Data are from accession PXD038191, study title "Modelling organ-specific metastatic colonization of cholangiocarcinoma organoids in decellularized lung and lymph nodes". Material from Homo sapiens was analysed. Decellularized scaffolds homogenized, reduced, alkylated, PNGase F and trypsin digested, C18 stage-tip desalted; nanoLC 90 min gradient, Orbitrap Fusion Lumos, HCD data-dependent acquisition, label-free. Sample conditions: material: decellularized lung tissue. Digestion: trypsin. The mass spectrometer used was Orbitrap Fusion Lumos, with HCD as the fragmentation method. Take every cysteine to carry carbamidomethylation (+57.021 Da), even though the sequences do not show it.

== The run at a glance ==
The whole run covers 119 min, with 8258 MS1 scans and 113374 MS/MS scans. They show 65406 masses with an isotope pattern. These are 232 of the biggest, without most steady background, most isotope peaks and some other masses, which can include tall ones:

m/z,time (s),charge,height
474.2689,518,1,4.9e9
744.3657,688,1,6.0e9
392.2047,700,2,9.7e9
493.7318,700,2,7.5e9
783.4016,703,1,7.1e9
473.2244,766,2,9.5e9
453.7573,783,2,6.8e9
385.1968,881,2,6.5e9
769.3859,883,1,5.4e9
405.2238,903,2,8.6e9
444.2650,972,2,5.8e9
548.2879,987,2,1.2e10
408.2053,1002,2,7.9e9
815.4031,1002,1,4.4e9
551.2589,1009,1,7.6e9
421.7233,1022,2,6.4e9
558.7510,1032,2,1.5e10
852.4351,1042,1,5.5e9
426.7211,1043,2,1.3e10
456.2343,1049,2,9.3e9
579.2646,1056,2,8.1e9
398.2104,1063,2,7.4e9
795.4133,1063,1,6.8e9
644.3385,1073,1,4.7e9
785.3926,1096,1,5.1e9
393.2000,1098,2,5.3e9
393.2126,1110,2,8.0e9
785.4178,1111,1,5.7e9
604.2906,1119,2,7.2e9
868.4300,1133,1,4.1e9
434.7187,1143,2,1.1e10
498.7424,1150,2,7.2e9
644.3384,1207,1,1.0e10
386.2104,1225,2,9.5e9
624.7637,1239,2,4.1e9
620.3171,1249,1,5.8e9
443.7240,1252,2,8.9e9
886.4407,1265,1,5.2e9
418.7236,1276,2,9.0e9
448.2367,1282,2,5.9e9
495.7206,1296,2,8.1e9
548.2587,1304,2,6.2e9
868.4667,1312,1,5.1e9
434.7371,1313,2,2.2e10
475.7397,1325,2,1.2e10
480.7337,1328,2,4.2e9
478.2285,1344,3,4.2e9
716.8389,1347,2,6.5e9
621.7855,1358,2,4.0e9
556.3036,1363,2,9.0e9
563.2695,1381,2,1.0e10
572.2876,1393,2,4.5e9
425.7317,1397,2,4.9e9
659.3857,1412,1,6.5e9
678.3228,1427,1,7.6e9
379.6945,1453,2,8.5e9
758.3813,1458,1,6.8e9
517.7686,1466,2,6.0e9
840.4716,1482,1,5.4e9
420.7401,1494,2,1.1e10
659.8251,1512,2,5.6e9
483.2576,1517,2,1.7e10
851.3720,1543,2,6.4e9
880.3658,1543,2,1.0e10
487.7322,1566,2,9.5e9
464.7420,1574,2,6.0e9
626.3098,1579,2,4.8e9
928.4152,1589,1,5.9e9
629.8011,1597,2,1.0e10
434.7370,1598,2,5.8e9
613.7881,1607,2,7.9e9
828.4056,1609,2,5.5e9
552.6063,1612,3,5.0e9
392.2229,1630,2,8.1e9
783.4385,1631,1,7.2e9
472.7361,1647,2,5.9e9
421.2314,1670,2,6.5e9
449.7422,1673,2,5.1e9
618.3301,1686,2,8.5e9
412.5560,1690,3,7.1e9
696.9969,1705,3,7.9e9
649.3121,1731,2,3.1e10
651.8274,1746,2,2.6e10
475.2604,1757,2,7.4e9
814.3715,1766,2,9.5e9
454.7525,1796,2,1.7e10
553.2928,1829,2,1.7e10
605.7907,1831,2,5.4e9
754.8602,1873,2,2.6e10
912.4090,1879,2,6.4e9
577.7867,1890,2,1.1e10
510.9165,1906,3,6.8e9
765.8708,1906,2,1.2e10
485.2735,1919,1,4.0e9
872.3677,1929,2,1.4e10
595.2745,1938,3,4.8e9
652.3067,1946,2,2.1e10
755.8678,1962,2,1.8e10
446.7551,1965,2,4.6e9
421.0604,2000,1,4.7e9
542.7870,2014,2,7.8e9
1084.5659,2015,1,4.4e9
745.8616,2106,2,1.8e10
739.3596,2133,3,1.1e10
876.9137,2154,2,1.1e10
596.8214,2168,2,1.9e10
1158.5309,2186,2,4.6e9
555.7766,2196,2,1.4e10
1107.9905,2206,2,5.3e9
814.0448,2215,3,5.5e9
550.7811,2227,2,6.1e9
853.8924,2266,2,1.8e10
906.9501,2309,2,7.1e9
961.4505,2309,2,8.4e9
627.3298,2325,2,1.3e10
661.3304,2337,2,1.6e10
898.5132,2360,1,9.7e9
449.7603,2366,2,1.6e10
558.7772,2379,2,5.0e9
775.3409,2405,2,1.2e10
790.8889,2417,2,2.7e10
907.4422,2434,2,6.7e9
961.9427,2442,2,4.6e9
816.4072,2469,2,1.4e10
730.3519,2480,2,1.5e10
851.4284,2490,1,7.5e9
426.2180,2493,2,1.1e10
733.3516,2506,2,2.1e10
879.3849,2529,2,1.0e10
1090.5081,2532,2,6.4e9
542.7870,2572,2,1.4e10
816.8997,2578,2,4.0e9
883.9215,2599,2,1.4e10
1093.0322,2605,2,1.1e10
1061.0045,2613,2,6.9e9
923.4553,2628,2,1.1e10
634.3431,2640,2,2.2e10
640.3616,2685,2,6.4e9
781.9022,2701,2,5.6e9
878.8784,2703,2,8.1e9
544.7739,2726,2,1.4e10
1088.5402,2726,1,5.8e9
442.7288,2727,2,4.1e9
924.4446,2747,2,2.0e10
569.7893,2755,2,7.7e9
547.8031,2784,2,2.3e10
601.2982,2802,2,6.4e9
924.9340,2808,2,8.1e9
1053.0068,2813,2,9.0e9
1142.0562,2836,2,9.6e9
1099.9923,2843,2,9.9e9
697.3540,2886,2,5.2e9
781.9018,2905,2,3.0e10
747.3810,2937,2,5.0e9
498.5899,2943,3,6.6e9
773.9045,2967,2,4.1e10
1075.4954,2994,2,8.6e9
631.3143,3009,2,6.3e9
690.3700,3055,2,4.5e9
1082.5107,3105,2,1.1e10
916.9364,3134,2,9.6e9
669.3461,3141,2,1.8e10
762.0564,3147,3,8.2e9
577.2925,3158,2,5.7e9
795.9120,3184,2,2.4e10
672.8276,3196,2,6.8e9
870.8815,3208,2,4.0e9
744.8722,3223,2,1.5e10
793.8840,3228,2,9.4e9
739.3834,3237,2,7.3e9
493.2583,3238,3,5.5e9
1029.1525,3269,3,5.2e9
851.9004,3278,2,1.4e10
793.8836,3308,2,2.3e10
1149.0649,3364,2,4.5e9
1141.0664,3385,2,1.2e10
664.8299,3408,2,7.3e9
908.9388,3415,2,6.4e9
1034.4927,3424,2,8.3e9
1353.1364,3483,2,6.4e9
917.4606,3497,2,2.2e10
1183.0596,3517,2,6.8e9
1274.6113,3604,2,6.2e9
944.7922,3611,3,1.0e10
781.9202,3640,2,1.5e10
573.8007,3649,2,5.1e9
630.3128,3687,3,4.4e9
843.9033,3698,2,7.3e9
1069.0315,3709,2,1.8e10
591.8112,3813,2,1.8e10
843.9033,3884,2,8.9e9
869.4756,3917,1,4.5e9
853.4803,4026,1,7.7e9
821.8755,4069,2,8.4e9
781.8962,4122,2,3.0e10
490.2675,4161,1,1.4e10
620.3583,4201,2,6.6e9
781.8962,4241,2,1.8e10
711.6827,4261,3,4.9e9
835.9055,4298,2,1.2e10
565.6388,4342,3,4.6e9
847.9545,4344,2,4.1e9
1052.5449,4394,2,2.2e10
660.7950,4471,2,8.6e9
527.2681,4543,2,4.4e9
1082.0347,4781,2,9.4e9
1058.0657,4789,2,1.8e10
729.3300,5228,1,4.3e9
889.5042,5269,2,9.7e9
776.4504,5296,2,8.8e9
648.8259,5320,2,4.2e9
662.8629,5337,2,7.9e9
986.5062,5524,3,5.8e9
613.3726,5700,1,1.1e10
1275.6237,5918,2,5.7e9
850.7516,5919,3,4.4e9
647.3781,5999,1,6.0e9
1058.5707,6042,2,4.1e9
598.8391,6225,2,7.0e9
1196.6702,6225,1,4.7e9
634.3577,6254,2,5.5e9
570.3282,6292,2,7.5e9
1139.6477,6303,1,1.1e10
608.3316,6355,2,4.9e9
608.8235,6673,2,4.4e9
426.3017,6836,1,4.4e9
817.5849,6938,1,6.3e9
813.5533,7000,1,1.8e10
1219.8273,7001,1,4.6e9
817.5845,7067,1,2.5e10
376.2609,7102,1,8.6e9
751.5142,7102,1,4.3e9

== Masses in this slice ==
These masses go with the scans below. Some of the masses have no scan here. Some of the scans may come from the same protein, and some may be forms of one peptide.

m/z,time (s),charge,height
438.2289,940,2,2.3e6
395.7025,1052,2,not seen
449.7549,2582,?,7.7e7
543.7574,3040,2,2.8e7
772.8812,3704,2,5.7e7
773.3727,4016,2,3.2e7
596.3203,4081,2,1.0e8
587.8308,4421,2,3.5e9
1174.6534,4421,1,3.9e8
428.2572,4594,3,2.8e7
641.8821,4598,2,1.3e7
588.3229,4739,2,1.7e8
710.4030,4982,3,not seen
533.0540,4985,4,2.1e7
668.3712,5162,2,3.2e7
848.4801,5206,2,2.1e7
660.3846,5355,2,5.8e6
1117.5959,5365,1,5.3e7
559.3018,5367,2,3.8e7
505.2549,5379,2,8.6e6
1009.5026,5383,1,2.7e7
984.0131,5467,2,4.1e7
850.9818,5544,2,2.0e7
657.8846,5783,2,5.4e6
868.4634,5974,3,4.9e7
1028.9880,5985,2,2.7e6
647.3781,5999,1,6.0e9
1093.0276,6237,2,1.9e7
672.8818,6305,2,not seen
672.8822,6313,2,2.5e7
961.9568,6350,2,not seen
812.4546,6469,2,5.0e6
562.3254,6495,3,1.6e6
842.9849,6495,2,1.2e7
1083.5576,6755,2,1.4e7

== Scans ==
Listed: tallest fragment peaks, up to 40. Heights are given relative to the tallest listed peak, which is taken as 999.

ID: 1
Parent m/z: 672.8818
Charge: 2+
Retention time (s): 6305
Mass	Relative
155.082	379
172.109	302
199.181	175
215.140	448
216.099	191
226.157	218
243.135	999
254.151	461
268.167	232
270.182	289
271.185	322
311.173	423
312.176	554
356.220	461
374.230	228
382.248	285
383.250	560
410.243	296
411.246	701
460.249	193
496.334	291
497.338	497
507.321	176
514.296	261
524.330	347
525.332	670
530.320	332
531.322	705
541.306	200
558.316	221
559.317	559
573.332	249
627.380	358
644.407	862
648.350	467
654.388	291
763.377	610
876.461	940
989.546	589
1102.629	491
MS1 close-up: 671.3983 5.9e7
Peak identities:
  215.140 a2
  243.135 b2
  356.220 b3
  648.350 y5
  763.377 y6
  876.461 y7
  989.546 y8
  1102.629 y9
Peptide candidates:
#1 LELLLDTWVSR - almost certain, 99%
Protein: Beta-1,3-N-acetylglucosaminyltransferase manic fringe (MFNG, O00587)

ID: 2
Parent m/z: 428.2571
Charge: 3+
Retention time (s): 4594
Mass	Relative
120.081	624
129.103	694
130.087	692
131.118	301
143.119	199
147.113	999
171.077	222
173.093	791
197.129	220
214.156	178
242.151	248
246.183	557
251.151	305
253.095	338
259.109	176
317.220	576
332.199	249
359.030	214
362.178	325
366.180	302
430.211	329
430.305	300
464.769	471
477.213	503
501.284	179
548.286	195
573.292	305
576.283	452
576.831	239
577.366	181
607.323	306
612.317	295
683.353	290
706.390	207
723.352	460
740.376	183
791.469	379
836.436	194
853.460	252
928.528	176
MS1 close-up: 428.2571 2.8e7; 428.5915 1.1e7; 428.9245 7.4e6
Peak identities:
  120.081 imm(F)
  129.103 y1-18
  130.087 y1-17
  147.113 y1
  214.156 a2
  242.151 b2
  246.183 y2
  251.151 int(LH)
  253.095 int(HD)
  317.220 y3
  332.199 int(FIA)
  366.180 int(LHD)
  430.305 y4
  464.769 y8^2
  576.831 y10-17^2
  607.323 b5
  706.390 b6
  791.469 y7
  836.436 b7-17
  853.460 b7
  928.528 y8
Peptide candidates:
#1 LQLHDVFIAVK - almost certain, 99%
Protein: Beta-1,3-N-acetylglucosaminyltransferase manic fringe (MFNG, O00587)

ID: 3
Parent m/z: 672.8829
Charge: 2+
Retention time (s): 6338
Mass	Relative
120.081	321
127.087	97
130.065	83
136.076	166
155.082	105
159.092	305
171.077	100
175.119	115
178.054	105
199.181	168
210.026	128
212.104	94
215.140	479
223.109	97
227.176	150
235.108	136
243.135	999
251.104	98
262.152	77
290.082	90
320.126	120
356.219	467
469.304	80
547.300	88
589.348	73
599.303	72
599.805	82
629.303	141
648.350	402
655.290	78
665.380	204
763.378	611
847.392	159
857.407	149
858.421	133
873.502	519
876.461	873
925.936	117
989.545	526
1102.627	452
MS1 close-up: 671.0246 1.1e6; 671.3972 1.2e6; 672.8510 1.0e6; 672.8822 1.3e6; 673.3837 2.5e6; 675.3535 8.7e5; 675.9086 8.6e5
The same precursor as scan 1. The peaks in common include that scan's b2, b3, y5, y6, y7, y8 and y9.
Peak identities:
  159.092 imm(W)
  175.119 y1
  199.181 int(LL-28)
  215.140 a2
  227.176 int(LL)
  243.135 b2
  262.152 y2
  356.219 b3
  469.304 b4
  547.300 y4
  648.350 y5
  763.378 y6
  876.461 y7
  989.545 y8
  1102.627 y9
Peptide candidates:
#1 LELLLDTWVSR - almost certain, 99%
Protein: Beta-1,3-N-acetylglucosaminyltransferase manic fringe (MFNG, O00587)

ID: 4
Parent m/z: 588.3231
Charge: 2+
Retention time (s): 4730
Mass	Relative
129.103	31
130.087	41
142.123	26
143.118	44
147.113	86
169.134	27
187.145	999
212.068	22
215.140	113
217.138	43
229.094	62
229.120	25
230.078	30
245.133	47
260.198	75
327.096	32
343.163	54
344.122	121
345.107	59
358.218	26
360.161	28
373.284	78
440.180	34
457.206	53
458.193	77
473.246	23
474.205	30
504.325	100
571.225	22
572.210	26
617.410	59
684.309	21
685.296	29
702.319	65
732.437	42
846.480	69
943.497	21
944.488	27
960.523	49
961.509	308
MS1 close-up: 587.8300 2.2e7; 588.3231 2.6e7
Peak identities:
  129.103 y1-18
  130.087 y1-17
  147.113 y1
  187.145 a2
  215.140 b2
  217.138 int(IM-28)
  229.120 int(LN(deam))
  230.078 int(N(deam)N)
  245.133 int(IM)
  260.198 y2
  343.163 int(LN(deam)N)
  345.107 int(N(deam)ND)
  358.218 int(IML)
  360.161 int(DIM)
  373.284 y3
  458.193 int(LN(deam)ND)
  473.246 int(DIML)
  474.205 int(NDIM)
  504.325 y4
  617.410 y5
  732.437 y6
  846.480 y7
  943.497 y8-18
  944.488 y8-17
  961.509 y8
Peptide candidates:
#1 TLN(deam)NDIMLIK - almost certain, 98%
Protein: Serine protease 1 (PRSS1, P00760, Bos taurus), a common contaminant

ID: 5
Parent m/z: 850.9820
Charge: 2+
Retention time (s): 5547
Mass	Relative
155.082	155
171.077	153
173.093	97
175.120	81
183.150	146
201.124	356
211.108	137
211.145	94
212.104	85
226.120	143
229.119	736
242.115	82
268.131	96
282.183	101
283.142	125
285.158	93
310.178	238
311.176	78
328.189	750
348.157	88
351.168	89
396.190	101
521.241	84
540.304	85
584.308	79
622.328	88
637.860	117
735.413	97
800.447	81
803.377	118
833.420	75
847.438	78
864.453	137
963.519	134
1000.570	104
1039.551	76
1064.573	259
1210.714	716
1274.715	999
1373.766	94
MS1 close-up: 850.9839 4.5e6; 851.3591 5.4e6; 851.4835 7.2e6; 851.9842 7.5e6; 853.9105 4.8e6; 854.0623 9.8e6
Peak identities:
  183.150 int(PL-28)
  201.124 a2
  211.108 b2-18
  211.145 int(PL)
  229.119 b2
  310.178 b3-18
  328.189 b3
  540.304 int(PLTVE)
  622.328 y6
  637.860 y12^2
  735.413 y7
  847.438 y8-17
  864.453 y8
  963.519 y9
  1000.570 y10-64
  1064.573 y10
  1210.714 y12-64
  1274.715 y12
  1373.766 y13
Peptide candidates:
#1 EVVVPLTVELM(ox)GTVAK - almost certain, 99%
Protein: Vascular endothelial growth factor B (VEGFB, P49765)

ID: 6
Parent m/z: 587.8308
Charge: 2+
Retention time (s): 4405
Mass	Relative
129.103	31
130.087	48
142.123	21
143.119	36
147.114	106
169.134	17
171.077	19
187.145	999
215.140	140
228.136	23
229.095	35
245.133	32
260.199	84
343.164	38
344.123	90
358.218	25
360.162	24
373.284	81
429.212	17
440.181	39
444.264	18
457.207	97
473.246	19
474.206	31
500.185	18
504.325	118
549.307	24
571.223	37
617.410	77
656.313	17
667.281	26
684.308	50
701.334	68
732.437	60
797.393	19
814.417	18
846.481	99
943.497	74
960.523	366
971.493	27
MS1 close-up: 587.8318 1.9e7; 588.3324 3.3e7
Against scan 4, this peptide measures about 0.98 Da lighter. The peaks in common include scan 4's b2, y1, y2, y3, y4, y5, y6 and y7. Shifted by that mass: scan 4's y8 to 960.523.
Peak identities:
  129.103 y1-18
  130.087 y1-17
  147.114 y1
  187.145 a2
  215.140 b2
  228.136 int(LN)
  229.095 int(NN)
  245.133 int(IM)
  260.199 y2
  343.164 int(NDI)
  344.123 int(NND)
  358.218 int(IML)
  360.162 int(DIM)
  373.284 y3
  457.207 int(LNND)
  473.246 int(DIML)
  474.206 int(NDIM)
  504.325 y4
  617.410 y5
  732.437 y6
  846.481 y7
  943.497 y8-17
  960.523 y8
Peptide candidates:
#1 TLNNDIMLIK - almost certain, 99%
Protein: Serine protease 1 (PRSS1, P00760, Bos taurus), a common contaminant

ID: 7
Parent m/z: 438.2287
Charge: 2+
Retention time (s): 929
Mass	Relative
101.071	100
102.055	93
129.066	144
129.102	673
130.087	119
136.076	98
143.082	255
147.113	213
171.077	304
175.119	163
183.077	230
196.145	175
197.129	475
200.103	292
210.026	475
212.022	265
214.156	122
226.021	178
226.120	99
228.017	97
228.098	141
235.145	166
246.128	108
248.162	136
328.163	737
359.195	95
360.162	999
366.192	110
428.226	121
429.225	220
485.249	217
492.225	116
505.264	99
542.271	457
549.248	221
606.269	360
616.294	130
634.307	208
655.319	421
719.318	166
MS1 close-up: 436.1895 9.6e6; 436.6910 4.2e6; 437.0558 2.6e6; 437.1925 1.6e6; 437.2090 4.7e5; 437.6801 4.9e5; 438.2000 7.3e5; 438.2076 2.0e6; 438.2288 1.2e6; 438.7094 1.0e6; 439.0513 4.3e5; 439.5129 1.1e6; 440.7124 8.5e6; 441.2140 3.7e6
Peak identities:
  101.071 a1
  102.055 imm(E)
  129.102 y1-18
  130.087 y1-17
  147.113 y1
  214.156 a2
  248.162 y2
  359.195 y3-17
  429.225 precursor-18^2
  505.264 y4
  616.294 y5-18
  634.307 y5
Peptide candidates:
#1 QIEEQTK - highly likely, 90%
Protein: Moesin (MSN, P26038)

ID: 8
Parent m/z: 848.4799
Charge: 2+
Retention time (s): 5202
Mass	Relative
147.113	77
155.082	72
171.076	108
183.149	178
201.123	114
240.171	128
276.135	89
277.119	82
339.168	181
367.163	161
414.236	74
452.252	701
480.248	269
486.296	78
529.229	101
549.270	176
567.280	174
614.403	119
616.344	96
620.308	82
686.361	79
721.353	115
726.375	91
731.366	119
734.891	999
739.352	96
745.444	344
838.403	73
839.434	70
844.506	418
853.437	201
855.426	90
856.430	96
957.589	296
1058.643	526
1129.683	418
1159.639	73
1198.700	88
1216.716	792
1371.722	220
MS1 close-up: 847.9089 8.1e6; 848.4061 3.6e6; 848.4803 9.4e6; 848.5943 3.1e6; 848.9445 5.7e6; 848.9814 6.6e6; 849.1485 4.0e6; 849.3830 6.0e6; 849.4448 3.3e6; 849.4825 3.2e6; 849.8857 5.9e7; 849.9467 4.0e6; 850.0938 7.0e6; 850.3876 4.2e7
Peak identities:
  147.113 y1
  155.082 int(GP)
  201.123 int(IS)
  339.168 a4
  367.163 b4
  452.252 a5
  480.248 b5
  549.270 b6-18
  567.280 b6
  614.403 y5
  620.308 b7-18
  721.353 b8-18
  745.444 y6
  844.506 y7
  957.589 y8
  1058.643 y9
  1129.683 y10
  1198.700 y11-18
  1216.716 y11
Peptide candidates:
#1 (pyro)-QTGPISATLVMTRPIK - almost certain, 99%
Protein: Fibulin-5 (FBLN5, Q9UBX5)
Looks chimeric with: DLPPDTTLLDLQNNK [z=2] - y5 616.344, y6 731.366, b8 853.437, y10 1159.639, y12 1371.722

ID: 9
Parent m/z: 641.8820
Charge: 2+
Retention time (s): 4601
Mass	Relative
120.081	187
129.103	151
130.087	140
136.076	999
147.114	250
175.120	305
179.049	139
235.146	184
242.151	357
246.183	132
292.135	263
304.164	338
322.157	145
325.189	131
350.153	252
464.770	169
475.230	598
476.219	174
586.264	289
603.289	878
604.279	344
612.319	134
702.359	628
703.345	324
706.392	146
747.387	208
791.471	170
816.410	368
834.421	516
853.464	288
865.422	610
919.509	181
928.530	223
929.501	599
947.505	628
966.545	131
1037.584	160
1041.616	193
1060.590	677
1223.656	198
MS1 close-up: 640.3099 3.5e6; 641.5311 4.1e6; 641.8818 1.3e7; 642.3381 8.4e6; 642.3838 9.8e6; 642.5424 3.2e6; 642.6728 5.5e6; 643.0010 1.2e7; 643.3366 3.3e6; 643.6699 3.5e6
The same neutral mass as scan 2, in a different charge state and at about the same time. The peaks in common include that scan's b2, b6, b7, y1, y2, y7, y8 and y8^2.
Peak identities:
  120.081 imm(F)
  129.103 y1-18
  130.087 y1-17
  147.114 y1
  242.151 b2
  246.183 y2
  304.164 b5^2
  464.770 y8^2
  706.392 b6
  791.471 y7
  853.464 b7
  928.530 y8
  966.545 b8
  1037.584 b9
  1041.616 y9
Peptide candidates:
#1 LQLHDVFIAVK - almost certain, 99%
Protein: Beta-1,3-N-acetylglucosaminyltransferase manic fringe (MFNG, O00587)

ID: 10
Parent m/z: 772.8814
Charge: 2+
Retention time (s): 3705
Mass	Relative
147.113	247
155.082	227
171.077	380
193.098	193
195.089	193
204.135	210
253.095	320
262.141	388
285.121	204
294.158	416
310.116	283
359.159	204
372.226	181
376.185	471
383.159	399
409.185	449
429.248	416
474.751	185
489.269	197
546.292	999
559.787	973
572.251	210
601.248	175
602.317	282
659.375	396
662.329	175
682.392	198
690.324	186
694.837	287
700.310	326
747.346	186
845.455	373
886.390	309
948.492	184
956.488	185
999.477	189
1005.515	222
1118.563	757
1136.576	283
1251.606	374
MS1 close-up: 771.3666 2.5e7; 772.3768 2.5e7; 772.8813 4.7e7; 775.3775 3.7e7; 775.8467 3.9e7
Peak identities:
  147.113 y1
  195.089 int(GH)
  253.095 int(HD)
  262.141 y2
  294.158 b3
  310.116 int(GHD)
  359.159 y3-17
  376.185 y3
  409.185 b4
  489.269 y4
  546.292 y5
  559.787 y9-18^2
  572.251 b5
  659.375 y6
  694.837 y11^2
  700.310 b6
  845.455 y7
  886.390 b7
  956.488 y8-17
  999.477 b8
  1118.563 y9-18
  1136.576 y9
  1251.606 y10
Peptide candidates:
#1 VGHDYQWIGLNDK - almost certain, 99%
Protein: Versican core protein (VCAN, P13611)

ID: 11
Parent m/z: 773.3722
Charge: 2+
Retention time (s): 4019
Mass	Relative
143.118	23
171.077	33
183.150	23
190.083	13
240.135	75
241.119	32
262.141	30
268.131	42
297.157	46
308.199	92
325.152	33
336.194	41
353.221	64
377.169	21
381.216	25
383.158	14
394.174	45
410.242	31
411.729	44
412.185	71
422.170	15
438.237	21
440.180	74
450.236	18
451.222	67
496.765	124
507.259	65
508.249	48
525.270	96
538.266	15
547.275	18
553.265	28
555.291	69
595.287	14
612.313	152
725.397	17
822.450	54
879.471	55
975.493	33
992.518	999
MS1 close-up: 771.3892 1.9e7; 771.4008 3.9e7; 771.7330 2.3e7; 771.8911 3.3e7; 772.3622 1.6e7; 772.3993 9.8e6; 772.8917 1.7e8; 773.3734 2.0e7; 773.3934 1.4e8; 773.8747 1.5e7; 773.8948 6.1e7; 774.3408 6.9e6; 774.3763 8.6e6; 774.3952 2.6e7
Peak identities: no ion series assigned
Peptide candidates: unassigned

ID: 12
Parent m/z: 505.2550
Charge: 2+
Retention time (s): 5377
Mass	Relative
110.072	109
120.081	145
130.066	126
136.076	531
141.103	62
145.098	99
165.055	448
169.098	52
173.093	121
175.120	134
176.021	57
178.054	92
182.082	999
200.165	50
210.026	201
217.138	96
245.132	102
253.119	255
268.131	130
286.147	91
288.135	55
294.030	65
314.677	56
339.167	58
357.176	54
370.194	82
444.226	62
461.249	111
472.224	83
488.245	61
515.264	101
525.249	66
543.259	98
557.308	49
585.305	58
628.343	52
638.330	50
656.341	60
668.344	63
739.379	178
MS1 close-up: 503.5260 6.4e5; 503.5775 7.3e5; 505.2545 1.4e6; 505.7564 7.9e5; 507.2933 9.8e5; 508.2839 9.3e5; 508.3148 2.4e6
Peak identities:
  136.076 imm(Y)
  141.103 a2
  145.098 int(TA-28)
  169.098 b2
  173.093 int(TA)
  182.082 y1
  253.119 y2
  288.135 int(TW)
  339.167 b4-18
  357.176 b4
  472.224 int(PSTW)
  515.264 a5
  525.249 b5-18
  543.259 b5
  585.305 int(PSTWL)
  628.343 a6
  638.330 b6-18
  656.341 b6
  739.379 b7-18
Peptide candidates:
#1 APSTWLTAY - almost certain, 99%
Protein: Complement C3 (C3, P01024)

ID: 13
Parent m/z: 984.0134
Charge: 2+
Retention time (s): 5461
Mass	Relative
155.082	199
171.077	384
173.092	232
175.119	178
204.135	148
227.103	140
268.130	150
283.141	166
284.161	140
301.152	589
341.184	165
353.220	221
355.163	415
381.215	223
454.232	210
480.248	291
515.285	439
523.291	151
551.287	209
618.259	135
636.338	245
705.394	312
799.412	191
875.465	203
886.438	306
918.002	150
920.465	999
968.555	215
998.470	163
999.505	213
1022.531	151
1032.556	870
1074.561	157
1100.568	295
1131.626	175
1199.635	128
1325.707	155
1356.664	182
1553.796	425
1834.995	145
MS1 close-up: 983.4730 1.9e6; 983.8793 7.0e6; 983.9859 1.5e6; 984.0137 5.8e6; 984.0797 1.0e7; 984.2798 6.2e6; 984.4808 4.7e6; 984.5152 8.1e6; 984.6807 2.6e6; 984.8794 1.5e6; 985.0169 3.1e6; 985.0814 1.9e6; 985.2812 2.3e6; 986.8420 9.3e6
Peak identities:
  155.082 b2-18
  173.092 b2
  204.135 y2
  283.141 b3-18
  301.152 b3
  355.163 int(PEQ)
  454.232 int(PEQV)
  480.248 y4
  636.338 y6
  799.412 y7
  886.438 y8
  999.505 y9
  1100.568 y10
  1199.635 y11
  1553.796 y14
Peptide candidates:
#1 TAQLPEQVTLSYGVFEGK - almost certain, 99%
Protein: Beta-1,3-N-acetylglucosaminyltransferase manic fringe (MFNG, O00587)

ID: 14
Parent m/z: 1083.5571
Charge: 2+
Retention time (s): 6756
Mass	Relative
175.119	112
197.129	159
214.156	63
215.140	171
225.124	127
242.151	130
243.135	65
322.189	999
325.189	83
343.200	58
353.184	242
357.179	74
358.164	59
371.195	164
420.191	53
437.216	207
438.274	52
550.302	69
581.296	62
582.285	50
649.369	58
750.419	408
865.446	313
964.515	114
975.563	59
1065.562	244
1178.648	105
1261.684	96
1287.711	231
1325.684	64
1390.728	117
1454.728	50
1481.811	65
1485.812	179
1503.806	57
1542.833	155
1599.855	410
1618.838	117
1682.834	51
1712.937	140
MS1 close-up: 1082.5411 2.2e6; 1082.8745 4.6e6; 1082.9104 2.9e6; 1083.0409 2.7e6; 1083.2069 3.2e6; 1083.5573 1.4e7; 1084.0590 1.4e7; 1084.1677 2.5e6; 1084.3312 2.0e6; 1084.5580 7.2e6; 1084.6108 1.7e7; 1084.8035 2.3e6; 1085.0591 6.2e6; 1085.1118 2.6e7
Peak identities:
  175.119 y1
  214.156 int(IQ-28)
  215.140 a2
  225.124 b2-18
  242.151 int(IQ)
  243.135 b2
  322.189 y2
  343.200 a3
  353.184 b3-18
  357.179 int(QLD)
  358.164 int(DLE)
  371.195 b3
  420.191 y3-17
  437.216 y3
  550.302 y4
  581.296 b5-18
  582.285 b5-17
  649.369 y5
  750.419 y6
  865.446 y7
  964.515 y8
  1065.562 y9
  1178.648 y10
  1261.684 y11-64
  1325.684 y11
  1390.728 y12-64
  1454.728 y12
  1503.806 y13-64
  1618.838 y14-64
  1682.834 y14
Peptide candidates:
#1 EIQLDLEM(ox)ITVN(deam)TVIN(deam)FR - almost certain, 99%
Protein: Fibulin-5 (FBLN5, Q9UBX5)

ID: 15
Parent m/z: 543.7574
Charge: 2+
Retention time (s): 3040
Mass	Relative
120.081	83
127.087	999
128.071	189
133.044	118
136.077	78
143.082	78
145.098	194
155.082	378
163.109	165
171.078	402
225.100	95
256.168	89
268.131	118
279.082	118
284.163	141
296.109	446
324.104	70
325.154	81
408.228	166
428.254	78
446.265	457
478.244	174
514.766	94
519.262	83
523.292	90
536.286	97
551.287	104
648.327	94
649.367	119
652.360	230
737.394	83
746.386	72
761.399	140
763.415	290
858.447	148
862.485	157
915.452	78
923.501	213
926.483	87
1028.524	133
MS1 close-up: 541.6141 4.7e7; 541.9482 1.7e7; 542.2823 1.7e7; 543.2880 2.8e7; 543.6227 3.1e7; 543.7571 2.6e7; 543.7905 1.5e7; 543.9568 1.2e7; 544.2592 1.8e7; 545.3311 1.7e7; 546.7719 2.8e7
Peak identities:
  120.081 imm(F)
  133.044 a1
  136.077 imm(Y)
  296.109 a2
  324.104 b2
  408.228 y4
  519.262 y5-17
  536.286 y5
  649.367 y6
  746.386 y7-17
  763.415 y7
  926.483 y8
Peptide candidates:
#1 CYNLQGGFK - almost certain, 99%
Protein: Fibulin-5 (FBLN5, Q9UBX5)

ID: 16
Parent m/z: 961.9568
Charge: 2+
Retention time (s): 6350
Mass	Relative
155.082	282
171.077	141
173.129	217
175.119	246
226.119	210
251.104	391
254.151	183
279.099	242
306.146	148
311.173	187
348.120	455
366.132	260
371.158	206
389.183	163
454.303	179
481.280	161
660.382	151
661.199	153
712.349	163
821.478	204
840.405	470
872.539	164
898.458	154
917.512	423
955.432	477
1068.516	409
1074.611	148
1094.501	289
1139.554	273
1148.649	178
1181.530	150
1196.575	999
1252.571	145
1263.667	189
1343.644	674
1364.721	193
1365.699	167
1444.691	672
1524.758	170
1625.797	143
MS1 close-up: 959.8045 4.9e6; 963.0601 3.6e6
Peak identities:
  175.119 y1
  251.104 a2
  279.099 b2
  306.146 int(TFG)
  348.120 b3-18
  366.132 b3
  712.349 y5
  840.405 y6
  955.432 y7
  1068.516 y8
  1139.554 y9
  1196.575 y10
  1343.644 y11
  1444.691 y12
Peptide candidates:
#1 DYSLTFGAIN(deam)QTWSYR - almost certain, 98%
Protein: Nidogen-2 (NID2, Q14112)

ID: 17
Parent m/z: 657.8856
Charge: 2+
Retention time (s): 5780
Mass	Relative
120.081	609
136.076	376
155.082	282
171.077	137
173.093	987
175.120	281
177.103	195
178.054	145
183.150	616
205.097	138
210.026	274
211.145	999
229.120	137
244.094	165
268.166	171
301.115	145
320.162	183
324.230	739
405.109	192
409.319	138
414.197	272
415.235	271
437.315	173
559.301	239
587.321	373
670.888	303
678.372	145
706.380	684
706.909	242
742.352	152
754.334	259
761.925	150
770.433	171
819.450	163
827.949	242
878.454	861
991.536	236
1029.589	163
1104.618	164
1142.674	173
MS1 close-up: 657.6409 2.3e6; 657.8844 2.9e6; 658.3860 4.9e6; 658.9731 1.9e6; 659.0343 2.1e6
Peak identities:
  120.081 imm(F)
  155.082 y2-18
  173.093 y2
  183.150 a2
  211.145 b2
  268.166 int(LPG)
  320.162 y3
  324.230 b3
  409.319 a4
  415.235 y4-18
  437.315 b4
  559.301 int(PGHPGL)
  587.321 y6
  878.454 y9
  991.536 y10
  1104.618 y11
  1142.674 b11
Peptide candidates:
#1 LPLLPGHPGLFPG - almost certain, 99%
Protein: Fibrillin-3 (FBN3, Q75N90)

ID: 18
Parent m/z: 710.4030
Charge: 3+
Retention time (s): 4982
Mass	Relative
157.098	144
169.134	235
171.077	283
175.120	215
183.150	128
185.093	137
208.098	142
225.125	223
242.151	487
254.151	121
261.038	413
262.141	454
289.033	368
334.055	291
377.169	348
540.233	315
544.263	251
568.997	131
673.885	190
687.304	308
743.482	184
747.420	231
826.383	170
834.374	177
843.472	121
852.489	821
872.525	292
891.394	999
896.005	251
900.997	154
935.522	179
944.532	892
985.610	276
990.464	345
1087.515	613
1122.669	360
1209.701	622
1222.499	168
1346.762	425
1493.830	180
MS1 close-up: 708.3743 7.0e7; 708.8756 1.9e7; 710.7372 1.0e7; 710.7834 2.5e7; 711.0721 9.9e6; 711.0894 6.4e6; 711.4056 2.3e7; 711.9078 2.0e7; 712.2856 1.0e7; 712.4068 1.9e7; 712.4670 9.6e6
Peak identities:
  157.098 int(PS-28)
  175.120 y1
  185.093 int(PS)
  225.125 b2-17
  242.151 b2
  673.885 y11^2
  743.482 y6
  747.420 y12^2
  852.489 y14^2
  872.525 y7
  896.005 y15^2
  935.522 y16-18^2
  944.532 y16^2
  985.610 y8
  1122.669 y9
  1209.701 y10
  1346.762 y11
  1493.830 y12
Peptide candidates:
#1 LQPSPLFHSHLETLQLLR - almost certain, 99%
Protein: Beta-1,3-N-acetylglucosaminyltransferase manic fringe (MFNG, O00587)

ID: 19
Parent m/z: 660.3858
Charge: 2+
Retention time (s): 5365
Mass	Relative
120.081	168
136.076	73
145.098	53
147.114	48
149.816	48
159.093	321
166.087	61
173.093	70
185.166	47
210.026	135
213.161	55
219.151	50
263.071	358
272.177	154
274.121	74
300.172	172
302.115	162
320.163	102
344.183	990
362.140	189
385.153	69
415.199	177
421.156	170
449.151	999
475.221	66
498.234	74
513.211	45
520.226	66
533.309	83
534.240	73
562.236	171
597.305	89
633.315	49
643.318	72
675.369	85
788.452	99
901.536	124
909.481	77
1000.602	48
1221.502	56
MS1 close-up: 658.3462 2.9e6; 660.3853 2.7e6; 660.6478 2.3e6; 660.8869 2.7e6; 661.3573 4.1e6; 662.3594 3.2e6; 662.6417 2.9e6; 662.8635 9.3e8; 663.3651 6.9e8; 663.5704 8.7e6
Peak identities:
  120.081 imm(F)
  145.098 a2
  147.114 y1
  173.093 b2
  320.163 b3
  675.369 y6
  788.452 y7
  901.536 y8
  1000.602 y9
Peptide candidates:
#1 TAFVLISLQEAK - highly likely, 90%
Protein: Complement C3 (C3, P01024)

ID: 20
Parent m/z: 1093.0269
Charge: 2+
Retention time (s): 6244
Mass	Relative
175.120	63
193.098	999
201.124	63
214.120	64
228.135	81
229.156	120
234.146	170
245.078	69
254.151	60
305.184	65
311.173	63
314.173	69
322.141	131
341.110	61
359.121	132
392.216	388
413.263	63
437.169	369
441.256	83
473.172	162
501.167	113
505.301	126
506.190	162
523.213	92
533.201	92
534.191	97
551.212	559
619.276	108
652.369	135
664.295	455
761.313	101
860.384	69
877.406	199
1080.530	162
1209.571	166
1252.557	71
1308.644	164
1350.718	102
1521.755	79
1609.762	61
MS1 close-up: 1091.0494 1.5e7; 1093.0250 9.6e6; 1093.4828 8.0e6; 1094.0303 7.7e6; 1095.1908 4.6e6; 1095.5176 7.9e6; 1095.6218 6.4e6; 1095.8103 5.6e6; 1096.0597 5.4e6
Peak identities:
  201.124 int(IS)
  214.120 int(NV)
  228.135 int(NI)
  234.146 y2
  305.184 y3
  322.141 b3
  392.216 y4
  437.169 b4
  505.301 y5
  523.213 a5
  533.201 b5-18
  534.191 b5-17
  551.212 b5
  652.369 y6
  664.295 b6
  761.313 b7-17
  860.384 b8-17
  877.406 b8
  1080.530 y10
  1209.571 y11
  1308.644 y12
  1521.755 y14
Peptide candidates:
#1 LGEDNINVVEGNEQFISASK + a sodium ion in place of a proton (+21.982 Da) (site open) - highly likely, 90%
Protein: Serine protease 1 (PRSS1, P00760, Bos taurus), a common contaminant

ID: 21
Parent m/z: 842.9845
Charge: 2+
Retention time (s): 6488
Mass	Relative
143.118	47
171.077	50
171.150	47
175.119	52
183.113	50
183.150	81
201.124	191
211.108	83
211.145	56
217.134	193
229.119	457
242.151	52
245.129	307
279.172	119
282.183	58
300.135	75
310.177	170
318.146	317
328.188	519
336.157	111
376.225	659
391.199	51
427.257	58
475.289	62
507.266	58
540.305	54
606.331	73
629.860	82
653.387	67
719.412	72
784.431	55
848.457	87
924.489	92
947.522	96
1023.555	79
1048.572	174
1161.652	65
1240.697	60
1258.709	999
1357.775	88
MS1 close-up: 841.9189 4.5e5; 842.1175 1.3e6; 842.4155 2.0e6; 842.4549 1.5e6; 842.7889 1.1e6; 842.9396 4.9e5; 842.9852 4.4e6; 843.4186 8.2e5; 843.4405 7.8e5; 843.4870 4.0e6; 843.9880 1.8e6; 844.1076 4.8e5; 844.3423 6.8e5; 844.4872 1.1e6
Against scan 5, the neutral mass is about 15.99 Da lighter. Recurring here: scan 5's b2 and b3. Shifted by that mass: scan 5's y6 to 606.331, y7 to 719.412, y8 to 848.457, y9 to 947.522, y10 to 1048.572.
Peak identities:
  183.150 int(PL-28)
  201.124 a2
  211.108 b2-18
  211.145 int(PL)
  229.119 b2
  310.177 b3-18
  328.188 b3
  427.257 b4
  475.289 y5
  540.305 int(PLTVE)
  606.331 y6
  629.860 y12^2
  653.387 int(PLTVEL)
  719.412 y7
  848.457 y8
  947.522 y9
  1048.572 y10
  1161.652 y11
  1240.697 y12-18
  1258.709 y12
  1357.775 y13
Peptide candidates:
#1 EVVVPLTVELMGTVAK - almost certain, 99%
Protein: Vascular endothelial growth factor B (VEGFB, P49765)

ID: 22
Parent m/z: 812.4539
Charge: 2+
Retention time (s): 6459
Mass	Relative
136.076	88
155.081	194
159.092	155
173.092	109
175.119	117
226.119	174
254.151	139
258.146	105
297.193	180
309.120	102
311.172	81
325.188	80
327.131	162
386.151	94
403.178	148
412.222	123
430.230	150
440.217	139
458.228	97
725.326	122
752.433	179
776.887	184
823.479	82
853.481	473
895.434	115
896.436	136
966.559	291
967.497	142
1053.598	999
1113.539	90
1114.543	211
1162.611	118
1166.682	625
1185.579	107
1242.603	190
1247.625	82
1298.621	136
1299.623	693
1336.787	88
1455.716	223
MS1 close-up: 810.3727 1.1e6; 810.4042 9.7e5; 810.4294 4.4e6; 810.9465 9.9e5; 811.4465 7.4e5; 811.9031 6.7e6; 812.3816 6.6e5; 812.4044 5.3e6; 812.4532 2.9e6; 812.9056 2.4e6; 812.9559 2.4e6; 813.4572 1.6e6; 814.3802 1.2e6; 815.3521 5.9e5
Peak identities:
  136.076 imm(Y)
  173.092 a2
  175.119 y1
  258.146 int(SGL)
  327.131 b4-18
  430.230 a5
  440.217 b5-18
  458.228 b5
  752.433 y6
  853.481 y7
  966.559 y8
  1053.598 y9
  1166.682 y10
  1336.787 y12
Peptide candidates:
#1 EASGLLSLTSTLYLR - almost certain, 99%
Protein: Basal cell adhesion molecule (BCAM, P50895)

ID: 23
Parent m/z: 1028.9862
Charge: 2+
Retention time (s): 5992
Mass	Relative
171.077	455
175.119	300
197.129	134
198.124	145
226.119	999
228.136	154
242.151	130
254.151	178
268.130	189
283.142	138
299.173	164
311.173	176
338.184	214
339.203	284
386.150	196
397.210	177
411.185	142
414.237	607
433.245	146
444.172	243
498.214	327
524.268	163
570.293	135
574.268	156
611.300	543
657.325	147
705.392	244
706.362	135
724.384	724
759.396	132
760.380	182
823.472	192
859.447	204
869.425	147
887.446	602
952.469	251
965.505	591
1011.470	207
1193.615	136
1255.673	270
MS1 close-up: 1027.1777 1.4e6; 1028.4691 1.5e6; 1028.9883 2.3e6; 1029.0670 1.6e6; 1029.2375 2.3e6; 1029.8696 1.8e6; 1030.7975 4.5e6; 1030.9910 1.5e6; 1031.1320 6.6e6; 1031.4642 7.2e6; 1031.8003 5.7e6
Peak identities:
  299.173 y3-18
  338.184 b3
  339.203 int(PQL)
  386.150 int(CPQ)
  397.210 y4-17
  411.185 int(LHC)
  414.237 y4
  444.172 int(PWC)
  498.214 b4
  524.268 int(LHCL)
  574.268 y5
  611.300 b5
  724.384 b6
  887.446 b7
Peptide candidates:
#1 SLHCLLYPDTPWCPQLG - highly likely, 90%
Protein: Beta-1,3-N-acetylglucosaminyltransferase manic fringe (MFNG, O00587)

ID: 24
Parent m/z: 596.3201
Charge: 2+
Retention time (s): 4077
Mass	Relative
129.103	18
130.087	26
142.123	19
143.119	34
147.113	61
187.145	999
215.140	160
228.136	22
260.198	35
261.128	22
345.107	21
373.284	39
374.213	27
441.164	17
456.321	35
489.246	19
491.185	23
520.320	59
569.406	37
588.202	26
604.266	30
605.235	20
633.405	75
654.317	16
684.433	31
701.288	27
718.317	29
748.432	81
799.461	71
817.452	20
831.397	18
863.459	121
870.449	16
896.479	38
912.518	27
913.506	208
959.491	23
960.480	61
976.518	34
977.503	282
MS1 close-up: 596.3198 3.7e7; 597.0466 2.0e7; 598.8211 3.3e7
Relative to scan 4, the neutral mass is about 15.99 Da heavier. Shared peaks include scan 4's b2, y1, y2 and y3. Moved by the same mass: scan 4's y4 to 520.320, y5 to 633.405, y6 to 748.432, y8 to 977.503.
Peak identities:
  129.103 y1-18
  130.087 y1-17
  147.113 y1
  187.145 a2
  215.140 b2
  228.136 int(LN)
  260.198 y2
  261.128 int(IM(ox))
  345.107 int(NN(deam)D)
  373.284 y3
  374.213 int(IM(ox)L)
  456.321 y4-64
  491.185 int(N(deam)DIM(ox))
  520.320 y4
  569.406 y5-64
  633.405 y5
  654.317 b6-18
  684.433 y6-64
  748.432 y6
  799.461 y7-64
  863.459 y7
  913.506 y8-64
  959.491 y8-18
  960.480 y8-17
  977.503 y8
Peptide candidates:
#1 TLNN(deam)DIM(ox)LIK - almost certain, 98%
Protein: Serine protease 1 (PRSS1, P00760, Bos taurus), a common contaminant

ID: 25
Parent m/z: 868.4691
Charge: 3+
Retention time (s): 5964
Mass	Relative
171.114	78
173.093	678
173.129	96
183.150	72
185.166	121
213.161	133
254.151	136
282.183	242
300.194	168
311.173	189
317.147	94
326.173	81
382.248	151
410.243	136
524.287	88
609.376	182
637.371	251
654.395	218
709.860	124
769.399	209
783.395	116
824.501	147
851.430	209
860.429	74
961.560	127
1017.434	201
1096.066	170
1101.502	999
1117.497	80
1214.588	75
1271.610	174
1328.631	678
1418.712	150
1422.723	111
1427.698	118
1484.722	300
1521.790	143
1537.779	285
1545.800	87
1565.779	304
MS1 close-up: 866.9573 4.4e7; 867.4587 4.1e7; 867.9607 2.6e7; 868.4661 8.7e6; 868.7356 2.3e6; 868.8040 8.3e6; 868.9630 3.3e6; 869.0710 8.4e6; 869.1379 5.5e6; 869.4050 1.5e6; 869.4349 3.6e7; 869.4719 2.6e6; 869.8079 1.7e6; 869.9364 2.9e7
Peak identities:
  185.166 a2
  213.161 b2
  282.183 b3-18
  300.194 b3
  326.173 int(PLN(deam))
  637.371 y6-17
  654.395 y6
  824.501 y8
  961.560 y9
  1096.066 y21^2
  1422.723 y13
  1521.790 y14
Peptide candidates:
#1 VLSLPLN(deam)SSAVVN(deam)CSVHGLPTPALR - more likely than not, 80%
#2 other - less likely, 20%
Protein: Basal cell adhesion molecule (BCAM, P50895), if the peptide is right

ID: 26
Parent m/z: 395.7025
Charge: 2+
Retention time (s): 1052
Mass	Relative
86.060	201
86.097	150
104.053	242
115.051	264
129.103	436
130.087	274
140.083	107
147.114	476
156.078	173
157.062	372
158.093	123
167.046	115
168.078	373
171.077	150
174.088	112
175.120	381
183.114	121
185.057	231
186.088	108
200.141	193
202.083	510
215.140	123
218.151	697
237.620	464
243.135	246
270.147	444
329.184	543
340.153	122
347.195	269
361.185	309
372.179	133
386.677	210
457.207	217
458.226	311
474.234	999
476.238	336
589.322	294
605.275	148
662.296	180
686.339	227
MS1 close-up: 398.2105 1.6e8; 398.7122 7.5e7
Peak identities:
  86.097 imm(L/I)
  129.103 y1-18
  130.087 y1-17
  147.114 y1
  174.088 a2
  185.057 b2-17
  200.141 y2-18
  202.083 b2
  218.151 y2
  329.184 y3-18
  347.195 y3
  372.179 int(LEE)
  458.226 y4-18
  476.238 y4
  589.322 y5
Peptide candidates:
#1 NSLEEAK - almost certain, 99%
Protein: Polyamine-modulated factor 1-binding protein 1 (PMFBP1, Q8TBY8)

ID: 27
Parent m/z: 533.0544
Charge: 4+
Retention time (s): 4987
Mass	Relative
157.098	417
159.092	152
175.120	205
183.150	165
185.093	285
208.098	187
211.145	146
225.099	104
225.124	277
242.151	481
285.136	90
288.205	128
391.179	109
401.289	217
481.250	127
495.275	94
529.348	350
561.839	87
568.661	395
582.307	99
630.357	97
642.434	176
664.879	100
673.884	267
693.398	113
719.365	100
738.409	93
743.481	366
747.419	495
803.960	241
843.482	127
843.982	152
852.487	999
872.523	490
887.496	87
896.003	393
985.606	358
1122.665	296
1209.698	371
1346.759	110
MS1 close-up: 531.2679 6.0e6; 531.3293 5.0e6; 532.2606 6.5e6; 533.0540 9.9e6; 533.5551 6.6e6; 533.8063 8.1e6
Same neutral mass as scan 18, at another charge and at about the same time. The peaks in common include scan 18's y8, y9, y10, y11, y11^2, y12^2, y14^2 and y15^2.
Peak identities:
  157.098 int(PS-28)
  175.120 y1
  183.150 int(PL-28)
  185.093 int(PS)
  211.145 int(PL)
  225.099 int(HS)
  225.124 b2-17
  242.151 b2
  285.136 int(FH)
  288.205 y2
  401.289 y3
  495.275 int(PLFH)
  529.348 y4
  561.839 y9^2
  568.661 y14^3
  582.307 int(PLFHS)
  642.434 y5
  664.879 y11-18^2
  673.884 y11^2
  719.365 int(PLFHSH)
  738.409 y12-18^2
  743.481 y6
  747.419 y12^2
  803.960 y13^2
  843.482 y14-18^2
  843.982 y14-18^2 isotope
  852.487 y14^2
  872.523 y7
  887.496 y15-17^2
  896.003 y15^2
  985.606 y8
  1122.665 y9
  1209.698 y10
  1346.759 y11
Peptide candidates:
#1 LQPSPLFHSHLETLQLLR - almost certain, 99%
Protein: Beta-1,3-N-acetylglucosaminyltransferase manic fringe (MFNG, O00587)

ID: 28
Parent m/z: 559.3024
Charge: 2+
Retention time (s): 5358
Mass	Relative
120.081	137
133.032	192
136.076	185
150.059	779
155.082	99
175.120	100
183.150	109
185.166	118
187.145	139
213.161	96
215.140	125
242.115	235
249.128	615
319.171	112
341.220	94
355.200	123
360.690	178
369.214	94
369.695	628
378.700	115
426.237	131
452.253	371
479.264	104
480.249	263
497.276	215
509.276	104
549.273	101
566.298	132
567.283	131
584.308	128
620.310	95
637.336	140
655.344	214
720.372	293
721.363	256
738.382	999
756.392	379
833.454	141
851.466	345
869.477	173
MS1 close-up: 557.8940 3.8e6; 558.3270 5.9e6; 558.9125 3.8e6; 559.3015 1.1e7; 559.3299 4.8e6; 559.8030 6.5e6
Peak identities:
  150.059 y1
  155.082 int(GP)
  185.166 int(LV-28)
  187.145 int(TL-28)
  213.161 int(LV)
  215.140 int(TL)
  249.128 y2
  355.200 int(GPIS)
  369.214 int(TGPI)
  479.264 b5-18
  480.249 b5-17
  497.276 b5
  566.298 b6-18
  567.283 b6-17
  584.308 b6
  637.336 b7-18
  655.344 b7
  738.382 b8-18
  756.392 b8
  851.466 b9-18
  869.477 b9
Peptide candidates:
#1 QTGPISATLVM - almost certain, 99%
Protein: Fibulin-5 (FBLN5, Q9UBX5)

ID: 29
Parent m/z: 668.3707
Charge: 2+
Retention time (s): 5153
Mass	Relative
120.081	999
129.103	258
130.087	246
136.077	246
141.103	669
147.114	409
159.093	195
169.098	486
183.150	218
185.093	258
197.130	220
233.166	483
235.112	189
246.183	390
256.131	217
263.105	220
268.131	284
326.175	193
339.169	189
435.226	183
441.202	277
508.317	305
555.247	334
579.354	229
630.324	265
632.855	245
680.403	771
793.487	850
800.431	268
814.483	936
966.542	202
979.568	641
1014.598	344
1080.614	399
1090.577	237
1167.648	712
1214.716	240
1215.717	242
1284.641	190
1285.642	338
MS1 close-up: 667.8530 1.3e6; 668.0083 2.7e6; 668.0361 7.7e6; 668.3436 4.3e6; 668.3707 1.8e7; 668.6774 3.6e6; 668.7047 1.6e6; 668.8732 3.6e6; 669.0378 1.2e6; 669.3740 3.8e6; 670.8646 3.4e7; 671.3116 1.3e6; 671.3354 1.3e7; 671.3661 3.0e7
Relative to scan 12, this peptide measures about 326.23 Da heavier. The peaks in common include scan 12's b2. Shifted by that mass: that scan's y1 to 508.317 (y4 here), y2 to 579.354 (y5 here).
Peak identities:
  129.103 y1-18
  130.087 y1-17
  136.077 imm(Y)
  141.103 a2
  147.114 y1
  159.093 imm(W)
  169.098 b2
  185.093 int(PS)
  235.112 int(AY)
  246.183 y2
  256.131 b3
  339.169 b4-18
  435.226 int(TAYV)
  508.317 y4
  579.354 y5
  632.855 y11^2
  680.403 y6
  793.487 y7
  979.568 y8
  1080.614 y9
  1167.648 y10
Peptide candidates:
#1 APSTWLTAYVVK - almost certain, 99%
Protein: Complement C3 (C3, P01024)

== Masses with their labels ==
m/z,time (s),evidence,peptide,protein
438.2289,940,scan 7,QIEEQTK,MSN
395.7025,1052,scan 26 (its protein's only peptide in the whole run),NSLEEAK,PMFBP1 (rests on one peptide)
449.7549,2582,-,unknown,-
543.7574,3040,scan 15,CYNLQGGFK,FBLN5
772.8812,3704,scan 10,VGHDYQWIGLNDK,VCAN
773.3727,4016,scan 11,unknown,-
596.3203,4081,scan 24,TLNN(deam)DIM(ox)LIK,"PRSS1 of Bos taurus, a contaminant"
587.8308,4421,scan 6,TLNNDIMLIK,"PRSS1 of Bos taurus, a contaminant"
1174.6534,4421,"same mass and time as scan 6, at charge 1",TLNNDIMLIK,"PRSS1 of Bos taurus, a contaminant"
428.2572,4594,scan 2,LQLHDVFIAVK,MFNG
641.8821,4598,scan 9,LQLHDVFIAVK,MFNG
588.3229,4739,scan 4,TLN(deam)NDIMLIK,"PRSS1 of Bos taurus, a contaminant"
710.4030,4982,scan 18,LQPSPLFHSHLETLQLLR,MFNG
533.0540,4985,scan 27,LQPSPLFHSHLETLQLLR,MFNG
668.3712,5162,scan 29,APSTWLTAYVVK,C3
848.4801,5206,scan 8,(pyro)-QTGPISATLVMTRPIK,FBLN5
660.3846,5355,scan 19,TAFVLISLQEAK,C3
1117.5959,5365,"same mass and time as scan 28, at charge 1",QTGPISATLVM,FBLN5
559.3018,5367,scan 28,QTGPISATLVM,FBLN5
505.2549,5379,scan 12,APSTWLTAY,C3
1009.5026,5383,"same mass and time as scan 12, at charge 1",APSTWLTAY,C3
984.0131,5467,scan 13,TAQLPEQVTLSYGVFEGK,MFNG
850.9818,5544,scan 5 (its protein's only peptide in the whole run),EVVVPLTVELM(ox)GTVAK,VEGFB (rests on one peptide)
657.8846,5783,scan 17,LPLLPGHPGLFPG,FBN3
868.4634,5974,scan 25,VLSLPLN(deam)SSAVVN(deam)CSVHGLPTPALR (uncertain),"BCAM, if the peptide is right"
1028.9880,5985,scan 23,SLHCLLYPDTPWCPQLG,MFNG
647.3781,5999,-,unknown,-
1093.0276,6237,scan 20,"LGEDNINVVEGNEQFISASK, carrying a sodium ion in place of a proton (+21.982 Da) at an undetermined site","PRSS1 of Bos taurus, a contaminant"
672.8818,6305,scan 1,LELLLDTWVSR,MFNG
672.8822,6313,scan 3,LELLLDTWVSR,MFNG
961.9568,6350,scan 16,DYSLTFGAIN(deam)QTWSYR,NID2
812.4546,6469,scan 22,EASGLLSLTSTLYLR,BCAM
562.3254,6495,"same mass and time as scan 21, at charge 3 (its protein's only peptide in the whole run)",EVVVPLTVELMGTVAK,VEGFB (rests on one peptide)
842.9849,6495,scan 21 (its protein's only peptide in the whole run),EVVVPLTVELMGTVAK,VEGFB (rests on one peptide)
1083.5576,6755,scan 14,EIQLDLEM(ox)ITVN(deam)TVIN(deam)FR,FBLN5

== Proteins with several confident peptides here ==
- Scans 1, 2, 3, 9, 13, 18, 23 and 27: 5 peptides of Beta-1,3-N-acetylglucosaminyltransferase manic fringe (MFNG, O00587). These scans cover residues 51-61, 71-81, 247-282 and 303-319 of its 321 residues.
- Scans 4, 6, 20 and 24: 2 peptides of Serine protease 1 (PRSS1, P00760, Bos taurus), a common contaminant. These scans cover residues 73-92 and 103-112 of its 246 residues.
- Scans 8, 14, 15 and 28: 4 peptides of Fibulin-5 (FBLN5, Q9UBX5). These scans cover residues 305-313, 396-411 and 415-432 of its 448 residues.
- Scans 12, 19 and 29: 3 peptides of Complement C3 (C3, P01024). These scans cover residues 1073-1084 and 1144-1155 of its 1663 residues.